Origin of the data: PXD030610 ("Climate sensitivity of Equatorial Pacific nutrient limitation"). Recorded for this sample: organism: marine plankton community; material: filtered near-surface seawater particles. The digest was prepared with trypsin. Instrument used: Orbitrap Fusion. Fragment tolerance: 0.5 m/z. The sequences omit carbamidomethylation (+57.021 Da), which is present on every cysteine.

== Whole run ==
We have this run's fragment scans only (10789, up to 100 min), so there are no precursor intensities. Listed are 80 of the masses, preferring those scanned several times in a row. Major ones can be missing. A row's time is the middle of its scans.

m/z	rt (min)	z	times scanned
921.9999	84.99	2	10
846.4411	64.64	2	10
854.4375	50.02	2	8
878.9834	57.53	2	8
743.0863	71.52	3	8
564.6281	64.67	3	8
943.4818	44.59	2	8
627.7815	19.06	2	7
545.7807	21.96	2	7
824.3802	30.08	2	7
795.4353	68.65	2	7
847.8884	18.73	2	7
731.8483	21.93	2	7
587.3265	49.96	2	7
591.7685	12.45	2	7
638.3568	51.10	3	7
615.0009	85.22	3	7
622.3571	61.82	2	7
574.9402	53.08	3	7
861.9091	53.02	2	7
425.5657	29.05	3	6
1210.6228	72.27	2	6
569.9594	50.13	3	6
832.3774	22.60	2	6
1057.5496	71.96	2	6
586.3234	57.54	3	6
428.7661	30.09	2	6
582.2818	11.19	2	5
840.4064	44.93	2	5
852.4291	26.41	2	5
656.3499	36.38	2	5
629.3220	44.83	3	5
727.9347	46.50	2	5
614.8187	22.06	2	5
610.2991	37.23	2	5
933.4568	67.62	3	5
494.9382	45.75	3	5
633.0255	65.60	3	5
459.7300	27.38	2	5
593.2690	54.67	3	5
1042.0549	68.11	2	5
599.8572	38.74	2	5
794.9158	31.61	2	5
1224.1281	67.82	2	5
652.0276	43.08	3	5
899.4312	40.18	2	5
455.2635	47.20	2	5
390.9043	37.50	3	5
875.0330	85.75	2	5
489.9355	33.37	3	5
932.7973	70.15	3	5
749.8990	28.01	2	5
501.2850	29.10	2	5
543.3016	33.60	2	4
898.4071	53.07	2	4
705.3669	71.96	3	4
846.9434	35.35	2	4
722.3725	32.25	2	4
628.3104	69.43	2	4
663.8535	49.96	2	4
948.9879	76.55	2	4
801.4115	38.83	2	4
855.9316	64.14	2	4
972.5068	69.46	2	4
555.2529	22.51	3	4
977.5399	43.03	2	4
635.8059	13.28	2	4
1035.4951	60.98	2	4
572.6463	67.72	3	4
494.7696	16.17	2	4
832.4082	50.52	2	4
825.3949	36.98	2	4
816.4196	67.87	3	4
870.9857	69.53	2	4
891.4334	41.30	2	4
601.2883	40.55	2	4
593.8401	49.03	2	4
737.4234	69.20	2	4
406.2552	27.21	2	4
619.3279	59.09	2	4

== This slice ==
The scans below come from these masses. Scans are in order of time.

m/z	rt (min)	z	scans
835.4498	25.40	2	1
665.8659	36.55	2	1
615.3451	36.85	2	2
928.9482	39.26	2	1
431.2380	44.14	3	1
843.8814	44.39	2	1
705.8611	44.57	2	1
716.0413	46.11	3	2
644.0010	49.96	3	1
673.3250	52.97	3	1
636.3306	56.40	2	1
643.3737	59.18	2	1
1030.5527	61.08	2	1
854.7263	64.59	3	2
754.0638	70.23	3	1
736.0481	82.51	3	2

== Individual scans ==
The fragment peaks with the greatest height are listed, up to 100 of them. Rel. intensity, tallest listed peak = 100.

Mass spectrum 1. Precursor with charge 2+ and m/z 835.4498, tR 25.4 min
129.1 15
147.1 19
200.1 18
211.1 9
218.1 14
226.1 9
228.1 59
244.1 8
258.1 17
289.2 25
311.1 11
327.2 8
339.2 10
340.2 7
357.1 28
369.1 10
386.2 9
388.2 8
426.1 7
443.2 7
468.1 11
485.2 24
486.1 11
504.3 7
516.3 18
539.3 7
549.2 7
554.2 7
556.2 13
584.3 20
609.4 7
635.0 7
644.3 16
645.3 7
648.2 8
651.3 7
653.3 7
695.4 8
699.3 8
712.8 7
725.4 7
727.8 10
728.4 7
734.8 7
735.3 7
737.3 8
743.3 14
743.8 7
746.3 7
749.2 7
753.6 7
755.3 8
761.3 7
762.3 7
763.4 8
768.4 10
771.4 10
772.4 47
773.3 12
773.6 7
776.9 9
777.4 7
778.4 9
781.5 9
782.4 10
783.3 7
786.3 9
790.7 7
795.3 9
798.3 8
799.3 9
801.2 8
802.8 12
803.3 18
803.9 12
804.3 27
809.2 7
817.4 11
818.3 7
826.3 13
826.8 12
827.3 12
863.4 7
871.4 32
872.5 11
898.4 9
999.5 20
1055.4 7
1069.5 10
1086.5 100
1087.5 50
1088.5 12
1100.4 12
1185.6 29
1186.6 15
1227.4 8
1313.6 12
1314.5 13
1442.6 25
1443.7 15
Peak assignments:
ion	m/z
y1-18	129.1
y1	147.1
a2 or y2-18	200.1
b2-17	211.1
y2	218.1
b2	228.1
y3	289.2
b3-18	339.2
b3	357.1
y4	388.2
b4-17	468.1
b4	485.2
y5	516.3
a5	556.2
b5	584.3
y6	644.3
y6 13C	645.3
b6-18	653.3
y13-18(2+)	712.8
y7-17	755.3
a7	771.4
y7	772.4
y7 13C	773.3
b7-17	782.4
b7	799.3
parent-18(2+)	826.3
y8	871.4
y8 13C	872.5
b8	898.4
y9	999.5
y10-17	1069.5
y10	1086.5
y10 13C	1087.5
y11	1185.6
y11 13C	1186.6
y12	1313.6
y13	1442.6
y13 13C	1443.7
Ranking:
1. VQEQVSQVQQQVAAK | 99%

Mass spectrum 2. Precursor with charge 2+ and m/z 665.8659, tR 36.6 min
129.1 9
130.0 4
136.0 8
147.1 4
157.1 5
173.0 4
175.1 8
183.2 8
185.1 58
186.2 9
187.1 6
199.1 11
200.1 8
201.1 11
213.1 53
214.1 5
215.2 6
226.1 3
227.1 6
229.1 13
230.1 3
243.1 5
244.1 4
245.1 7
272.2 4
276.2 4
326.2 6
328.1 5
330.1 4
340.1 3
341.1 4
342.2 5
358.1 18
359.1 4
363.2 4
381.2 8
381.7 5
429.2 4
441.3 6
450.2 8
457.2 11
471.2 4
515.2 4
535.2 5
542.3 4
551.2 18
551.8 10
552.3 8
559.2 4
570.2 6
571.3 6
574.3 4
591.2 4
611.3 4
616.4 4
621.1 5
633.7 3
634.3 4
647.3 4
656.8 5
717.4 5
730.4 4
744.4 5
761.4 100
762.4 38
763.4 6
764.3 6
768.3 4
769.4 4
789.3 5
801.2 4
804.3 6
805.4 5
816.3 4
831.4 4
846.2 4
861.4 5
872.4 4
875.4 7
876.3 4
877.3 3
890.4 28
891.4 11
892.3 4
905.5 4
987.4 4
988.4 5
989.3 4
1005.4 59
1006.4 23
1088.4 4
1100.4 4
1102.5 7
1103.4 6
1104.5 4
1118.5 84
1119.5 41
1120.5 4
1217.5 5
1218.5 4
Peak assignments:
ion	m/z
y1-18	157.1
y1	175.1
a2	185.1
b2	213.1
y2	276.2
b3	326.2
y3	363.2
b4	441.3
y4	450.2
a5	542.3
y5	551.2
b5	570.2
y6-17	647.3
y7-17	744.4
y7	761.4
y7 13C	762.4
y8-18	872.4
y8	890.4
y8 13C	891.4
y9-18	987.4
y9-17	988.4
y9	1005.4
y9 13C	1006.4
y10	1118.5
y10 13C	1119.5
y11	1217.5
y11 13C	1218.5
Ranking:
1. IVIDEPITSSTR | 99%

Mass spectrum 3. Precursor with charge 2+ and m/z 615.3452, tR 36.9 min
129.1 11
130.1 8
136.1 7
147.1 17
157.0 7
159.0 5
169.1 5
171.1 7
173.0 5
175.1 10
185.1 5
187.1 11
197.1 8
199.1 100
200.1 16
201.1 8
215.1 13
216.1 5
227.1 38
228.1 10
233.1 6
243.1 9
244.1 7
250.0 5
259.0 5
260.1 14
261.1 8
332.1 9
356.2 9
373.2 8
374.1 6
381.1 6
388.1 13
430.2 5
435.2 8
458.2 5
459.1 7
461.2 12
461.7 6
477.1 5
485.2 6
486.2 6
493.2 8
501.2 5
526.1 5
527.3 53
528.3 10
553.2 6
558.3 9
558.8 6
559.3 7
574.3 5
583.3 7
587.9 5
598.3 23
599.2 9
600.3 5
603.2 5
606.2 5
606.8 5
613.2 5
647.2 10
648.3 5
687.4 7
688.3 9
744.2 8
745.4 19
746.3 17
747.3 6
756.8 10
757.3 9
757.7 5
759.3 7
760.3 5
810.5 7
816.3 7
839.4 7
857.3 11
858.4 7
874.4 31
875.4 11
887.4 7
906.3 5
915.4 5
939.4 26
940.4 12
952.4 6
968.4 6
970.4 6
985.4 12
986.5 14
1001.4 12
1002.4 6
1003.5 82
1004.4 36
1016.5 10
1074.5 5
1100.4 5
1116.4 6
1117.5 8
Peak assignments:
ion	m/z
y1-18	129.1
y1	147.1
a2	199.1
b2	227.1
y2	260.1
b3	356.2
y3	373.2
y4	430.2
b4	485.2
y5	527.3
y5 13C	528.3
y10(2+)	558.8
y6	598.3
y6 13C	599.2
y7	745.4
b8-18	839.4
b8	857.3
b8 13C	858.4
y8	874.4
y8 13C	875.4
b9-18	952.4
b9	970.4
y9-17	986.5
y9	1003.5
y9 13C	1004.4
y10	1116.4
Ranking:
1. LIEEM(ox)APGIIK | 99%

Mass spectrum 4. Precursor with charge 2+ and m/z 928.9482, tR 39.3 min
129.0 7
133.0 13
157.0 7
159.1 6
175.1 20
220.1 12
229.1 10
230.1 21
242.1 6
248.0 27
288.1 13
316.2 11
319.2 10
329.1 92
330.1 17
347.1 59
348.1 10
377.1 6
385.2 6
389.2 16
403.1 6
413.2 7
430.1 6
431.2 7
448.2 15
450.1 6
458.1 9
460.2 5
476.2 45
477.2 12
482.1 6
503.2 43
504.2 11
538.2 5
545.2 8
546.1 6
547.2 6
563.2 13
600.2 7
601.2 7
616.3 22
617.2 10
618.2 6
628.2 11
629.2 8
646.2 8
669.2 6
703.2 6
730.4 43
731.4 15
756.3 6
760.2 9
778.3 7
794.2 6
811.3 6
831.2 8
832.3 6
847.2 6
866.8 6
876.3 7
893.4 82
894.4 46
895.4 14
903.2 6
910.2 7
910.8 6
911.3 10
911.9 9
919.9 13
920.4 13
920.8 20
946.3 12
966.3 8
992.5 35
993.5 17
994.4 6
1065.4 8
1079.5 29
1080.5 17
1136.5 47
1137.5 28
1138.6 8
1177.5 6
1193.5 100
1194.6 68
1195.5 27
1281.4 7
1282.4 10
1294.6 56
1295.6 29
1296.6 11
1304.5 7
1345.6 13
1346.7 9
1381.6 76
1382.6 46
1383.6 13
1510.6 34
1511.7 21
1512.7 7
Peak assignments:
ion	m/z
a1	133.0
y1-18	157.0
y1	175.1
a2	220.1
b2-18	230.1
b2	248.0
y2	288.1
a3	319.2
b3-18	329.1
b3	347.1
y3	389.2
a4	448.2
b4-18	458.1
b4	476.2
b4 13C	477.2
y4	503.2
y4 13C	504.2
b5-18	545.2
b5	563.2
y5	616.3
y5 13C	617.2
b6-18	646.2
b7-18	703.2
y6	730.4
y6 13C	731.4
b8-18	760.2
b8	778.3
b9-18	847.2
y7	893.4
y7 13C	894.4
parent-18(2+)	919.9
b10-18	946.3
y8	992.5
y8 13C	993.5
y9	1079.5
y9 13C	1080.5
y10	1136.5
y10 13C	1137.5
y11	1193.5
y11 13C	1194.6
y12	1294.6
y12 13C	1295.6
y13	1381.6
y13 13C	1382.6
y14	1510.6
y14 13C	1511.7
Ranking:
1. CSVESTGGSVYNINTIR | 99%

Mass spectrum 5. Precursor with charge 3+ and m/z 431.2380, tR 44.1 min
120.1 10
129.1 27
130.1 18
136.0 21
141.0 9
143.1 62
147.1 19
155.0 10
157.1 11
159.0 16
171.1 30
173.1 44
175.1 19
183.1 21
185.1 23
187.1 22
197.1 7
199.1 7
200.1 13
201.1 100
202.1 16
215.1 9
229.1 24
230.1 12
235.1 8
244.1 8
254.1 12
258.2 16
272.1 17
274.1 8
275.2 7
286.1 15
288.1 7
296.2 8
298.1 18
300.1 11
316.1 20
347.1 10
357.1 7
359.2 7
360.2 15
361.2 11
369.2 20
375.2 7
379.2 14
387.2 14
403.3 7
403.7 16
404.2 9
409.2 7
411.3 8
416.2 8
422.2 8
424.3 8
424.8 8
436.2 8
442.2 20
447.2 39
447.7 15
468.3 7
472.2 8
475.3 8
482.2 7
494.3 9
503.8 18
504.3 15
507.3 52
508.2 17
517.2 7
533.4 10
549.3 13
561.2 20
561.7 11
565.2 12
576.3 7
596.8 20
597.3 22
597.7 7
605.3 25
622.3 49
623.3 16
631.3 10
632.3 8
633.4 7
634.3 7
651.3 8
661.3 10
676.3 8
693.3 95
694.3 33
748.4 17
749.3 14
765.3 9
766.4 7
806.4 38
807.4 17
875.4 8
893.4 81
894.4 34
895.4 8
Peak assignments:
ion	m/z
immonium F	120.1
a2	143.1
y1	147.1
b2	171.1
b3 or y2-17	286.1
b6(2+)	300.1
y6(2+)	347.1
y3	360.2
y7(2+)	403.7
y8(2+)	447.2
b5-18	468.3
y9(2+)	503.8
y4	507.3
y4 13C	508.2
y10(2+)	561.2
y11(2+)	596.8
y5-17	605.3
y5	622.3
y5 13C	623.3
y6	693.3
y6 13C	694.3
y7	806.4
y7 13C	807.4
y8	893.4
y8 13C	894.4
Ranking:
1. VADISLADFGRK | 99%

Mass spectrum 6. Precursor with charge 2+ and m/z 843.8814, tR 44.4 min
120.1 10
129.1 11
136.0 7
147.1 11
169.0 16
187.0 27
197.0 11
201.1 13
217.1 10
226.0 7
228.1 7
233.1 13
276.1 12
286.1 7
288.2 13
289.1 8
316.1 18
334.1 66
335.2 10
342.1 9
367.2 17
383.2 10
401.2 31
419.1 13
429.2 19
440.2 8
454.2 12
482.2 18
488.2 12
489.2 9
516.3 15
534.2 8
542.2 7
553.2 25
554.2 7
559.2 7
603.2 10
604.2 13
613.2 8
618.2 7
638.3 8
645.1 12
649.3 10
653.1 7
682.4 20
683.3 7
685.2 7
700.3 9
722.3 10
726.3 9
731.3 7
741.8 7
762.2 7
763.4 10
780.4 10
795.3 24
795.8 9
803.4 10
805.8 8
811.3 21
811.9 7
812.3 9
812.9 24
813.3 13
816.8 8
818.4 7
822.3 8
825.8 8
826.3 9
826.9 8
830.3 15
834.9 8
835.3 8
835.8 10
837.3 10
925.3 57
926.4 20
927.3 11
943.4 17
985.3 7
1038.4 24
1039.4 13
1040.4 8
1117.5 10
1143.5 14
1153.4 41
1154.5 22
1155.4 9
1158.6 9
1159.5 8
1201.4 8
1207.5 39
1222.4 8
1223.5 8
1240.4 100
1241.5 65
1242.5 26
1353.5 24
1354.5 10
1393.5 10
Peak assignments:
ion	m/z
immonium F	120.1
y1-18	129.1
immonium Y	136.0
y1	147.1
b2-18	169.0
b2	187.0
b3-18	316.1
b3	334.1
y3	367.2
a4	419.1
b4-18	429.2
b5-18	516.3
b5	534.2
y5	553.2
y5 13C	554.2
b6	649.3
y6	682.4
y6 13C	683.3
y13-18(2+)	741.8
b7	762.2
y7	811.3
parent-18(2+)	834.9
y8	925.3
y8 13C	926.4
y9	1038.4
y9 13C	1039.4
b10-17	1117.5
y10	1153.4
y10 13C	1154.5
y11-18	1222.4
y11-17	1223.5
y11	1240.4
y11 13C	1241.5
y12	1353.5
y12 13C	1354.5
Ranking:
1. EGFISDINEEGEGYK | 99%

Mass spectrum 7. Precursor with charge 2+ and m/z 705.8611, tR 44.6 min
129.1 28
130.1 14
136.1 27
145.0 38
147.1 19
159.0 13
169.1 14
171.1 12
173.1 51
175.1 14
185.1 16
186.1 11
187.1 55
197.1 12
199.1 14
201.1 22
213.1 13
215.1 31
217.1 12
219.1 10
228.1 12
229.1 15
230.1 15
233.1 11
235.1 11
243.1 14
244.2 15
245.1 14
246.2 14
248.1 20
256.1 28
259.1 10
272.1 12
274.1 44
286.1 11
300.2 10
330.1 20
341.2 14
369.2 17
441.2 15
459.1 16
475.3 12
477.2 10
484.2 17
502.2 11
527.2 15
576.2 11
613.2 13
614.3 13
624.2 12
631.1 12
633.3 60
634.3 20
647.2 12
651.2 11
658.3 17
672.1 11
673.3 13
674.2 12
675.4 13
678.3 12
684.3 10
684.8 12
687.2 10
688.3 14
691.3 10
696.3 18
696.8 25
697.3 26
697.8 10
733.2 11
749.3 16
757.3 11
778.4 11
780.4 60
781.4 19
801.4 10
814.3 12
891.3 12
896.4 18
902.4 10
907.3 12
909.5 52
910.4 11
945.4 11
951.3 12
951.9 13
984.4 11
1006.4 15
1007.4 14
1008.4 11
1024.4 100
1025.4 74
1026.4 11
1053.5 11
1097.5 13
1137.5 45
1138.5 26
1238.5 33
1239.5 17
Peak assignments:
ion	m/z
y1-18	129.1
a2	145.0
y1	147.1
b2	173.1
y2-18	230.1
a3	246.2
y2	248.1
b3-18	256.1
b3	274.1
b4-18	369.2
y4	475.3
b5-18	484.2
b5	502.2
y5	576.2
b6-18	613.2
y6	633.3
y6 13C	634.3
parent-18(2+)	696.8
b7	778.4
y7	780.4
y7 13C	781.4
y8	909.5
y8 13C	910.4
y9-18	1006.4
y9	1024.4
y9 13C	1025.4
y10	1137.5
y10 13C	1138.5
y11	1238.5
y11 13C	1239.5
Ranking:
1. TATLDEFGTNLTK | 99%

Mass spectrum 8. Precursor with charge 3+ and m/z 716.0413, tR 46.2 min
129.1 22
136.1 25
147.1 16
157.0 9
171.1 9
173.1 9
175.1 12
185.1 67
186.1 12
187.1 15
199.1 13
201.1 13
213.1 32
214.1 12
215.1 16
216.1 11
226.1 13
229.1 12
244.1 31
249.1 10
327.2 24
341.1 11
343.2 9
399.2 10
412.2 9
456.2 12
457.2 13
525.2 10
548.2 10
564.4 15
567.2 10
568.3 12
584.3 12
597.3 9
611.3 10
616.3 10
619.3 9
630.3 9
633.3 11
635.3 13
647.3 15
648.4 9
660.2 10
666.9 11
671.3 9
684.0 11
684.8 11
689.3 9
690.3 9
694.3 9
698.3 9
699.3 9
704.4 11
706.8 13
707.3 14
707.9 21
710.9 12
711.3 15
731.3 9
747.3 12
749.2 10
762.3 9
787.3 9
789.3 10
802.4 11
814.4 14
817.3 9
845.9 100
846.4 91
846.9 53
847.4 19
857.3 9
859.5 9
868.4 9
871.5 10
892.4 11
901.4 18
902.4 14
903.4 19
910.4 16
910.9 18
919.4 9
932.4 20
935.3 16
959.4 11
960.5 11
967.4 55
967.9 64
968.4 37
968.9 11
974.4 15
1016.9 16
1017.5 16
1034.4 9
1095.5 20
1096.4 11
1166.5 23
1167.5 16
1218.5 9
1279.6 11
Peak assignments:
ion	m/z
y1-18	129.1
immonium Y	136.1
y1	147.1
a2	185.1
b2	213.1
b3	327.2
b4	456.2
y10(2+)	584.3
y5-17	630.3
y5	647.3
y13(2+)	711.3
y14(2+)	747.3
y6	762.3
b16(2+)	814.4
y16(2+)	845.9
y17(2+)	910.9
y8	932.4
y18(2+)	967.9
y19(2+)	1017.5
y9	1095.5
y9 13C	1096.4
y10	1166.5
y10 13C	1167.5
y11	1279.6
Ranking:
1. IVNEPTAAALAYGLDKENEK | 99%

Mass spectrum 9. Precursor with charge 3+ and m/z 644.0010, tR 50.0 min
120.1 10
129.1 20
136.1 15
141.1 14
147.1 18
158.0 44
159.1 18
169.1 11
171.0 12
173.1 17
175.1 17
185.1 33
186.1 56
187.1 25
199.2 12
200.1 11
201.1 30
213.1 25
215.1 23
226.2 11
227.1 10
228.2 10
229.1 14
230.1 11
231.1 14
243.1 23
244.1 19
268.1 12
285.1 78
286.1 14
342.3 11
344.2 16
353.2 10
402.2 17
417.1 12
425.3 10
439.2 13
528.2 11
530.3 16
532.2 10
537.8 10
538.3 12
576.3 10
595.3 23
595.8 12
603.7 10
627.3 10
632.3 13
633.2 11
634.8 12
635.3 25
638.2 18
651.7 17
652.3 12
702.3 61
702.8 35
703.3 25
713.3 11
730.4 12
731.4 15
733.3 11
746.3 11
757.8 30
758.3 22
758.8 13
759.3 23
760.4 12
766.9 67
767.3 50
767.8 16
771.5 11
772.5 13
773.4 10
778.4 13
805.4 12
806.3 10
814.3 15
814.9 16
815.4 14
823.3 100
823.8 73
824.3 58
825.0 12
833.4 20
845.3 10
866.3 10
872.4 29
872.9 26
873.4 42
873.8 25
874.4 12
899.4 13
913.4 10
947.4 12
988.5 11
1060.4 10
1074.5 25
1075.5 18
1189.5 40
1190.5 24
Peak assignments:
ion	m/z
a2	158.0
b2-17	169.1
y1	175.1
b2	186.1
b3-17	268.1
b3	285.1
y3	402.2
y4	530.3
y9(2+)	537.8
y10(2+)	595.3
y5-17	627.3
parent-18(3+)	638.2
y11(2+)	651.7
y12(2+)	702.3
y6	759.3
y6 13C	760.4
y13(2+)	766.9
b15(2+) or y14-18(2+)	814.3
y14(2+)	823.3
y7	872.4
y15(2+)	873.4
y9	1074.5
y9 13C	1075.5
y10	1189.5
y10 13C	1190.5
Ranking:
1. NAVIETIDSDLDNKVQR | 99%

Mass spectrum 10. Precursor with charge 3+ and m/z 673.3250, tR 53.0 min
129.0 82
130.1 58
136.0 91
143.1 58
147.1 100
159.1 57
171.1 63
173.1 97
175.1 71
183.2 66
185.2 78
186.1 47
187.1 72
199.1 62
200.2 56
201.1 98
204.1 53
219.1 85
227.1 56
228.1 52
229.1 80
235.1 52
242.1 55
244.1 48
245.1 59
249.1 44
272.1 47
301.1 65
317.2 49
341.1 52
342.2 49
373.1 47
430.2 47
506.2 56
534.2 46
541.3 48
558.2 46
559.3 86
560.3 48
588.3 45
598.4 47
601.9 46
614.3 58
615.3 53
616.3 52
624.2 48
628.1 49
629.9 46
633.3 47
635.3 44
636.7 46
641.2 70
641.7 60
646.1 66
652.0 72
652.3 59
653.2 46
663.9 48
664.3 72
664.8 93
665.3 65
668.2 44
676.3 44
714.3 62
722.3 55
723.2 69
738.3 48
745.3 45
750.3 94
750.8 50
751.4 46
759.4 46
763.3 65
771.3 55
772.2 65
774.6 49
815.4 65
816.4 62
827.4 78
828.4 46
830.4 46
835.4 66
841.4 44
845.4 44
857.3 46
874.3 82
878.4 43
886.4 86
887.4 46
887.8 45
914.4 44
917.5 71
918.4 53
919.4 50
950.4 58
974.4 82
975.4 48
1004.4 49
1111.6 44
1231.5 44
Peak assignments:
ion	m/z
y1	147.1
b2	187.1
y2	204.1
b3	244.1
y3	317.2
b6	558.2
y11(2+)	588.3
b7	714.3
b14(2+)	750.3
y14(2+)	774.6
Ranking:
1. ADGARSREEAFDGHMAIGK | 80%

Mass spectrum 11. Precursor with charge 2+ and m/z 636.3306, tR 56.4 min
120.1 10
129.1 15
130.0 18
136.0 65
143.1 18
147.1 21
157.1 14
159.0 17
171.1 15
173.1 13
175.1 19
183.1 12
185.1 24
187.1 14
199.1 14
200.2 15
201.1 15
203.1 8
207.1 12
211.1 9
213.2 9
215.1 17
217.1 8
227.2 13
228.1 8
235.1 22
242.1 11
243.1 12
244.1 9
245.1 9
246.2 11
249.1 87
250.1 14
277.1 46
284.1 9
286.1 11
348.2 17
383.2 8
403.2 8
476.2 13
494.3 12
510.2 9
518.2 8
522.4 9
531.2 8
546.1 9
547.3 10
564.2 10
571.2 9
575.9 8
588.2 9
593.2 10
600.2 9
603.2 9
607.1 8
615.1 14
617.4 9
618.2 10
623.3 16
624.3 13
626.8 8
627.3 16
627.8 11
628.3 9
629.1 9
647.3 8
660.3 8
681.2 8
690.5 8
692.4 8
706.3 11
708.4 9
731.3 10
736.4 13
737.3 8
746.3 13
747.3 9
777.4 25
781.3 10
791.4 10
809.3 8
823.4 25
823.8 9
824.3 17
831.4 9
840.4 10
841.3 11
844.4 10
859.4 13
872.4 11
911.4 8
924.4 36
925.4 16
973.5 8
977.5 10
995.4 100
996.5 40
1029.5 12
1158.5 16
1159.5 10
Peak assignments:
ion	m/z
immonium F	120.1
y1-18	129.1
y1-17	130.0
immonium Y	136.0
y1	147.1
y2	246.2
a2	249.1
b2	277.1
b3	348.2
y4	476.2
b5-18	518.2
y5	623.3
parent-18(2+)	627.3
y6	736.4
y6 13C	737.3
y7	823.4
b8	911.4
y8	924.4
y8 13C	925.4
y9-18	977.5
y9	995.4
y9 13C	996.5
y10	1158.5
y10 13C	1159.5
Ranking:
1. LYATSLFDDVK | 99%

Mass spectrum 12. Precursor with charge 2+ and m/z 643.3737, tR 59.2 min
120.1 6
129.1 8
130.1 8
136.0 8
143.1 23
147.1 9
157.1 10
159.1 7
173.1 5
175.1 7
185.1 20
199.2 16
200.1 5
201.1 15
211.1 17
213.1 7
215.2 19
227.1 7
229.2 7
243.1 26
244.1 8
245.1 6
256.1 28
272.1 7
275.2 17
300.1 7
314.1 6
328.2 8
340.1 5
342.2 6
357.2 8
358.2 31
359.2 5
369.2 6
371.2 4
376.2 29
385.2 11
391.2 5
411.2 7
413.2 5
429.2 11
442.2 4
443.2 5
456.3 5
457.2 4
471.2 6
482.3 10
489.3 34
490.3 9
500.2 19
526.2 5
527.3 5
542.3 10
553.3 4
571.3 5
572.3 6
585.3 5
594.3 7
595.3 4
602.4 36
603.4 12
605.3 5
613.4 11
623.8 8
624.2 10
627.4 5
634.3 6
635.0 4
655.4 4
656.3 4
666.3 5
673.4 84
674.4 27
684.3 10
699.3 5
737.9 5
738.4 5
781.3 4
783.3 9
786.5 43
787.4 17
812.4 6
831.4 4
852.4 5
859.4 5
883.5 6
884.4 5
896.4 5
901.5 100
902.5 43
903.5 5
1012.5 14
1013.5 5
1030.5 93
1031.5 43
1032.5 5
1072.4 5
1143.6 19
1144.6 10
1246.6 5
Peak assignments:
ion	m/z
y1-18	129.1
y1-17	130.1
b2	143.1
y1	147.1
y2-17	201.1
b3	256.1
y3	275.2
y7-18(2+)	328.2
a4	357.2
y4-18	358.2
y4	376.2
b4	385.2
y5-18	471.2
b5-18	482.3
y5	489.3
y5 13C	490.3
b5	500.2
y11(2+)	572.3
y6	602.4
y6 13C	603.4
b6	613.4
y7-18	655.4
b7-18	666.3
y7	673.4
y7 13C	674.4
b7	684.3
y8	786.5
y8 13C	787.4
y9-18	883.5
y9	901.5
y9 13C	902.5
y10-18	1012.5
y10	1030.5
y10 13C	1031.5
y11	1143.6
y11 13C	1144.6
Ranking:
1. AALEDIAILTGAK | 99%

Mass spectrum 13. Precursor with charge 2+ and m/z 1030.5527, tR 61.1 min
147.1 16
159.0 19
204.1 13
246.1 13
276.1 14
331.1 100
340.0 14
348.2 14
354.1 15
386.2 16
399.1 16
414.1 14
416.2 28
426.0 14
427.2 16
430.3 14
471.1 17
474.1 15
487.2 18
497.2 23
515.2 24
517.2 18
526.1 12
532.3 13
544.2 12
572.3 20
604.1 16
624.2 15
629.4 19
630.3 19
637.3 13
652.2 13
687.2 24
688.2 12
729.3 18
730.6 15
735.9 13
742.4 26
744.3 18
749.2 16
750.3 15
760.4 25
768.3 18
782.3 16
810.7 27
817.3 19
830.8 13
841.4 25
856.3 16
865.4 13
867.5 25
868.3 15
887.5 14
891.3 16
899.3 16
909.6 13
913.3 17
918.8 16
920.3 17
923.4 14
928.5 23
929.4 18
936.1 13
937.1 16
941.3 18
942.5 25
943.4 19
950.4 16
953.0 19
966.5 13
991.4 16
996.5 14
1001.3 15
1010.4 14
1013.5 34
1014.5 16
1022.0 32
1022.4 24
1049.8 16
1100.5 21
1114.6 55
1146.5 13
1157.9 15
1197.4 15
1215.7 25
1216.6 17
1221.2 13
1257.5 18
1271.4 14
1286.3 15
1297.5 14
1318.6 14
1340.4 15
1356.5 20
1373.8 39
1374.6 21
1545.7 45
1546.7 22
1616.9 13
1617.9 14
Peak assignments: -
Ranking: unassigned

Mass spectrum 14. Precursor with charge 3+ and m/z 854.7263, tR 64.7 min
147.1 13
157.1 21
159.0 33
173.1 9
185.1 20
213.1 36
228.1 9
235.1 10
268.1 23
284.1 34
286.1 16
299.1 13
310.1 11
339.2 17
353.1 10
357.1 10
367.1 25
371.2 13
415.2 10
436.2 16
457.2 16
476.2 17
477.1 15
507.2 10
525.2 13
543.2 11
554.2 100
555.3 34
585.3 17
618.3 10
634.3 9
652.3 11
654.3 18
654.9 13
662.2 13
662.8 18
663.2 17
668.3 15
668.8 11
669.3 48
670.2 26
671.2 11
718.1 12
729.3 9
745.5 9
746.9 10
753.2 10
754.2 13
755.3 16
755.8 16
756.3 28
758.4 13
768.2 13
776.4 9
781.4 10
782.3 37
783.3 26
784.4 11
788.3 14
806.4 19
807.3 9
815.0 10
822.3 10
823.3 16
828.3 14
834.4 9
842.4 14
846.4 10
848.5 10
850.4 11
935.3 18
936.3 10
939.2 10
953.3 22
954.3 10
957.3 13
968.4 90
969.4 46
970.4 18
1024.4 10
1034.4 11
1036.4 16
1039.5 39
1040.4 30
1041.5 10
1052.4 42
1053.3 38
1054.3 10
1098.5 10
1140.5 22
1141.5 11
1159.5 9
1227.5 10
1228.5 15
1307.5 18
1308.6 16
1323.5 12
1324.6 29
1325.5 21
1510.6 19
Peak assignments:
ion	m/z
y1	147.1
a2	157.1
immonium W	159.0
b2	185.1
b3	299.1
y2	310.1
y3 or b5	457.2
y4	554.2
y4 13C	555.3
b13(2+)	668.3
y5	669.3
y5 13C	670.2
y13(2+)	756.3
y6	782.3
b8-18	788.3
b8	806.4
b8 13C	807.3
b9-18	935.3
b9	953.3
b9 13C	954.3
y7	968.4
y7 13C	969.4
a10	1024.4
b10-18	1034.4
y8	1039.5
y8 13C	1040.4
b10	1052.4
y9	1140.5
y9 13C	1141.5
y10	1227.5
y13	1510.6
Ranking:
1. AINASDM(ox)SM(ox)VPDASTAWIDPFYK | 99%

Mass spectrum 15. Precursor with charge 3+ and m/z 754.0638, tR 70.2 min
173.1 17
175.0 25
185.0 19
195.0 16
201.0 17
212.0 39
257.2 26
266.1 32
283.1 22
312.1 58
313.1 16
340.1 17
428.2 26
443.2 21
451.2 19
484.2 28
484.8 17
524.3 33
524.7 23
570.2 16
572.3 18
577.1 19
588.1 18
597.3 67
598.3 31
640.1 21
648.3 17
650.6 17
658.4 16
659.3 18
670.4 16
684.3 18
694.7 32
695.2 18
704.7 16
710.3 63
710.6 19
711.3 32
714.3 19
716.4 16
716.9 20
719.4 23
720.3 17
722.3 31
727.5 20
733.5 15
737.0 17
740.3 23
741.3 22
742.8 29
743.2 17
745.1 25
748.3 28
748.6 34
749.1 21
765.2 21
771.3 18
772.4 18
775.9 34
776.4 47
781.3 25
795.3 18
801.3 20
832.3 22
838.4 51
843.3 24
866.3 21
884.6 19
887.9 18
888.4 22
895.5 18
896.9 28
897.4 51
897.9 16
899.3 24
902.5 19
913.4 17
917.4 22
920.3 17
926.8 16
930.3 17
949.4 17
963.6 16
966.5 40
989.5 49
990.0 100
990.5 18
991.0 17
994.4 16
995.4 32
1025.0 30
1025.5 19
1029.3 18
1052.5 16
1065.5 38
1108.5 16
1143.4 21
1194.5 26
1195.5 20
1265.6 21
Peak assignments:
ion	m/z
y1	175.0
b2-17	195.0
b2	212.0
b3-17	266.1
b3	283.1
y2	312.1
b4	340.1
b5-17	451.2
y4	484.2
y5	597.3
b7 or y6	710.3
y13(2+)	740.3
parent-18(3+)	748.3
y14(2+) or b15(2+)	775.9
b8	781.3
b16(2+) or y15(2+)	832.3
y7	838.4
y16(2+)	897.4
b18(2+)	917.4
y8-17	949.4
y8	966.5
y18(2+)	990.0
b10	995.4
y19(2+)	1025.0
y9	1065.5
y10	1194.5
y11	1265.6
Ranking:
1. NPAGQEIALTAEVQQLLGDHR | 99%

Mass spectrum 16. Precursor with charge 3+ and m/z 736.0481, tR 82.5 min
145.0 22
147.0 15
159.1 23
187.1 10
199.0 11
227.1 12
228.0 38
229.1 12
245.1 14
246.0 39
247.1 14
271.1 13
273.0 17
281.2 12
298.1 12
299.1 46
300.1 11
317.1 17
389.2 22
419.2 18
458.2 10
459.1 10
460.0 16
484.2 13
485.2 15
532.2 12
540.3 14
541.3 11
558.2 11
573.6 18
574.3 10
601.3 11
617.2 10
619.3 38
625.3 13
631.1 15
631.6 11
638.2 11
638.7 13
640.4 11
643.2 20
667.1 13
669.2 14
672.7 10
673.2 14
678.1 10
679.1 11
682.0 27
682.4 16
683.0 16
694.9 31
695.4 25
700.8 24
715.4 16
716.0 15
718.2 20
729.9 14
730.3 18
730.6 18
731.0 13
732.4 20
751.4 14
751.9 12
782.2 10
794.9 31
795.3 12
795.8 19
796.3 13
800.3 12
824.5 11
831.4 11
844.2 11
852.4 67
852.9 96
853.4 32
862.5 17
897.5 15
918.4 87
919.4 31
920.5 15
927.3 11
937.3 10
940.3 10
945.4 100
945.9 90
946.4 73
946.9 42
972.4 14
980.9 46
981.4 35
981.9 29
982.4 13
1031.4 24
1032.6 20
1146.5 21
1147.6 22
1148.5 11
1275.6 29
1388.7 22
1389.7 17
Peak assignments:
ion	m/z
b2	145.0
y1	147.0
immonium W	159.1
b3-18	228.0
b3	246.0
b4-18	299.1
b4	317.1
y4	419.2
b5-18	485.2
y5	532.2
y11(2+)	574.3
y6-18	601.3
y6	619.3
y12(2+)	638.2
b13(2+)	673.2
y13(2+)	694.9
y7-17	715.4
parent-18(3+)	730.3
y7	732.4
y14(2+)	751.4
y15(2+)	794.9
b8-18	800.3
y16(2+)	852.9
y9	918.4
y9 13C	919.4
y17(2+)	945.4
y18(2+)	980.9
y19(2+) or y10	1031.4
y11	1146.5
y12	1275.6
y13	1388.7
y13 13C	1389.7
Ranking:
1. SGTAWDSILEDIGELSLSGKK | 99%

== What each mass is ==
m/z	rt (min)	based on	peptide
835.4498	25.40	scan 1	VQEQVSQVQQQVAAK
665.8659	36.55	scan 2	IVIDEPITSSTR
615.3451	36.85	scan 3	LIEEM(ox)APGIIK
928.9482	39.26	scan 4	CSVESTGGSVYNINTIR
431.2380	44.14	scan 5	VADISLADFGRK
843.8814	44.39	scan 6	EGFISDINEEGEGYK
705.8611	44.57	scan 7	TATLDEFGTNLTK
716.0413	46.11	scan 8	IVNEPTAAALAYGLDKENEK
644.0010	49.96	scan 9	NAVIETIDSDLDNKVQR
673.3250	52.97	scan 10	ADGARSREEAFDGHMAIGK (uncertain)
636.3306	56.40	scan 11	LYATSLFDDVK
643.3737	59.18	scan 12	AALEDIAILTGAK
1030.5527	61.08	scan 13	not assigned
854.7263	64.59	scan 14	AINASDM(ox)SM(ox)VPDASTAWIDPFYK
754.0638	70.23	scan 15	NPAGQEIALTAEVQQLLGDHR
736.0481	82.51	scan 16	SGTAWDSILEDIGELSLSGKK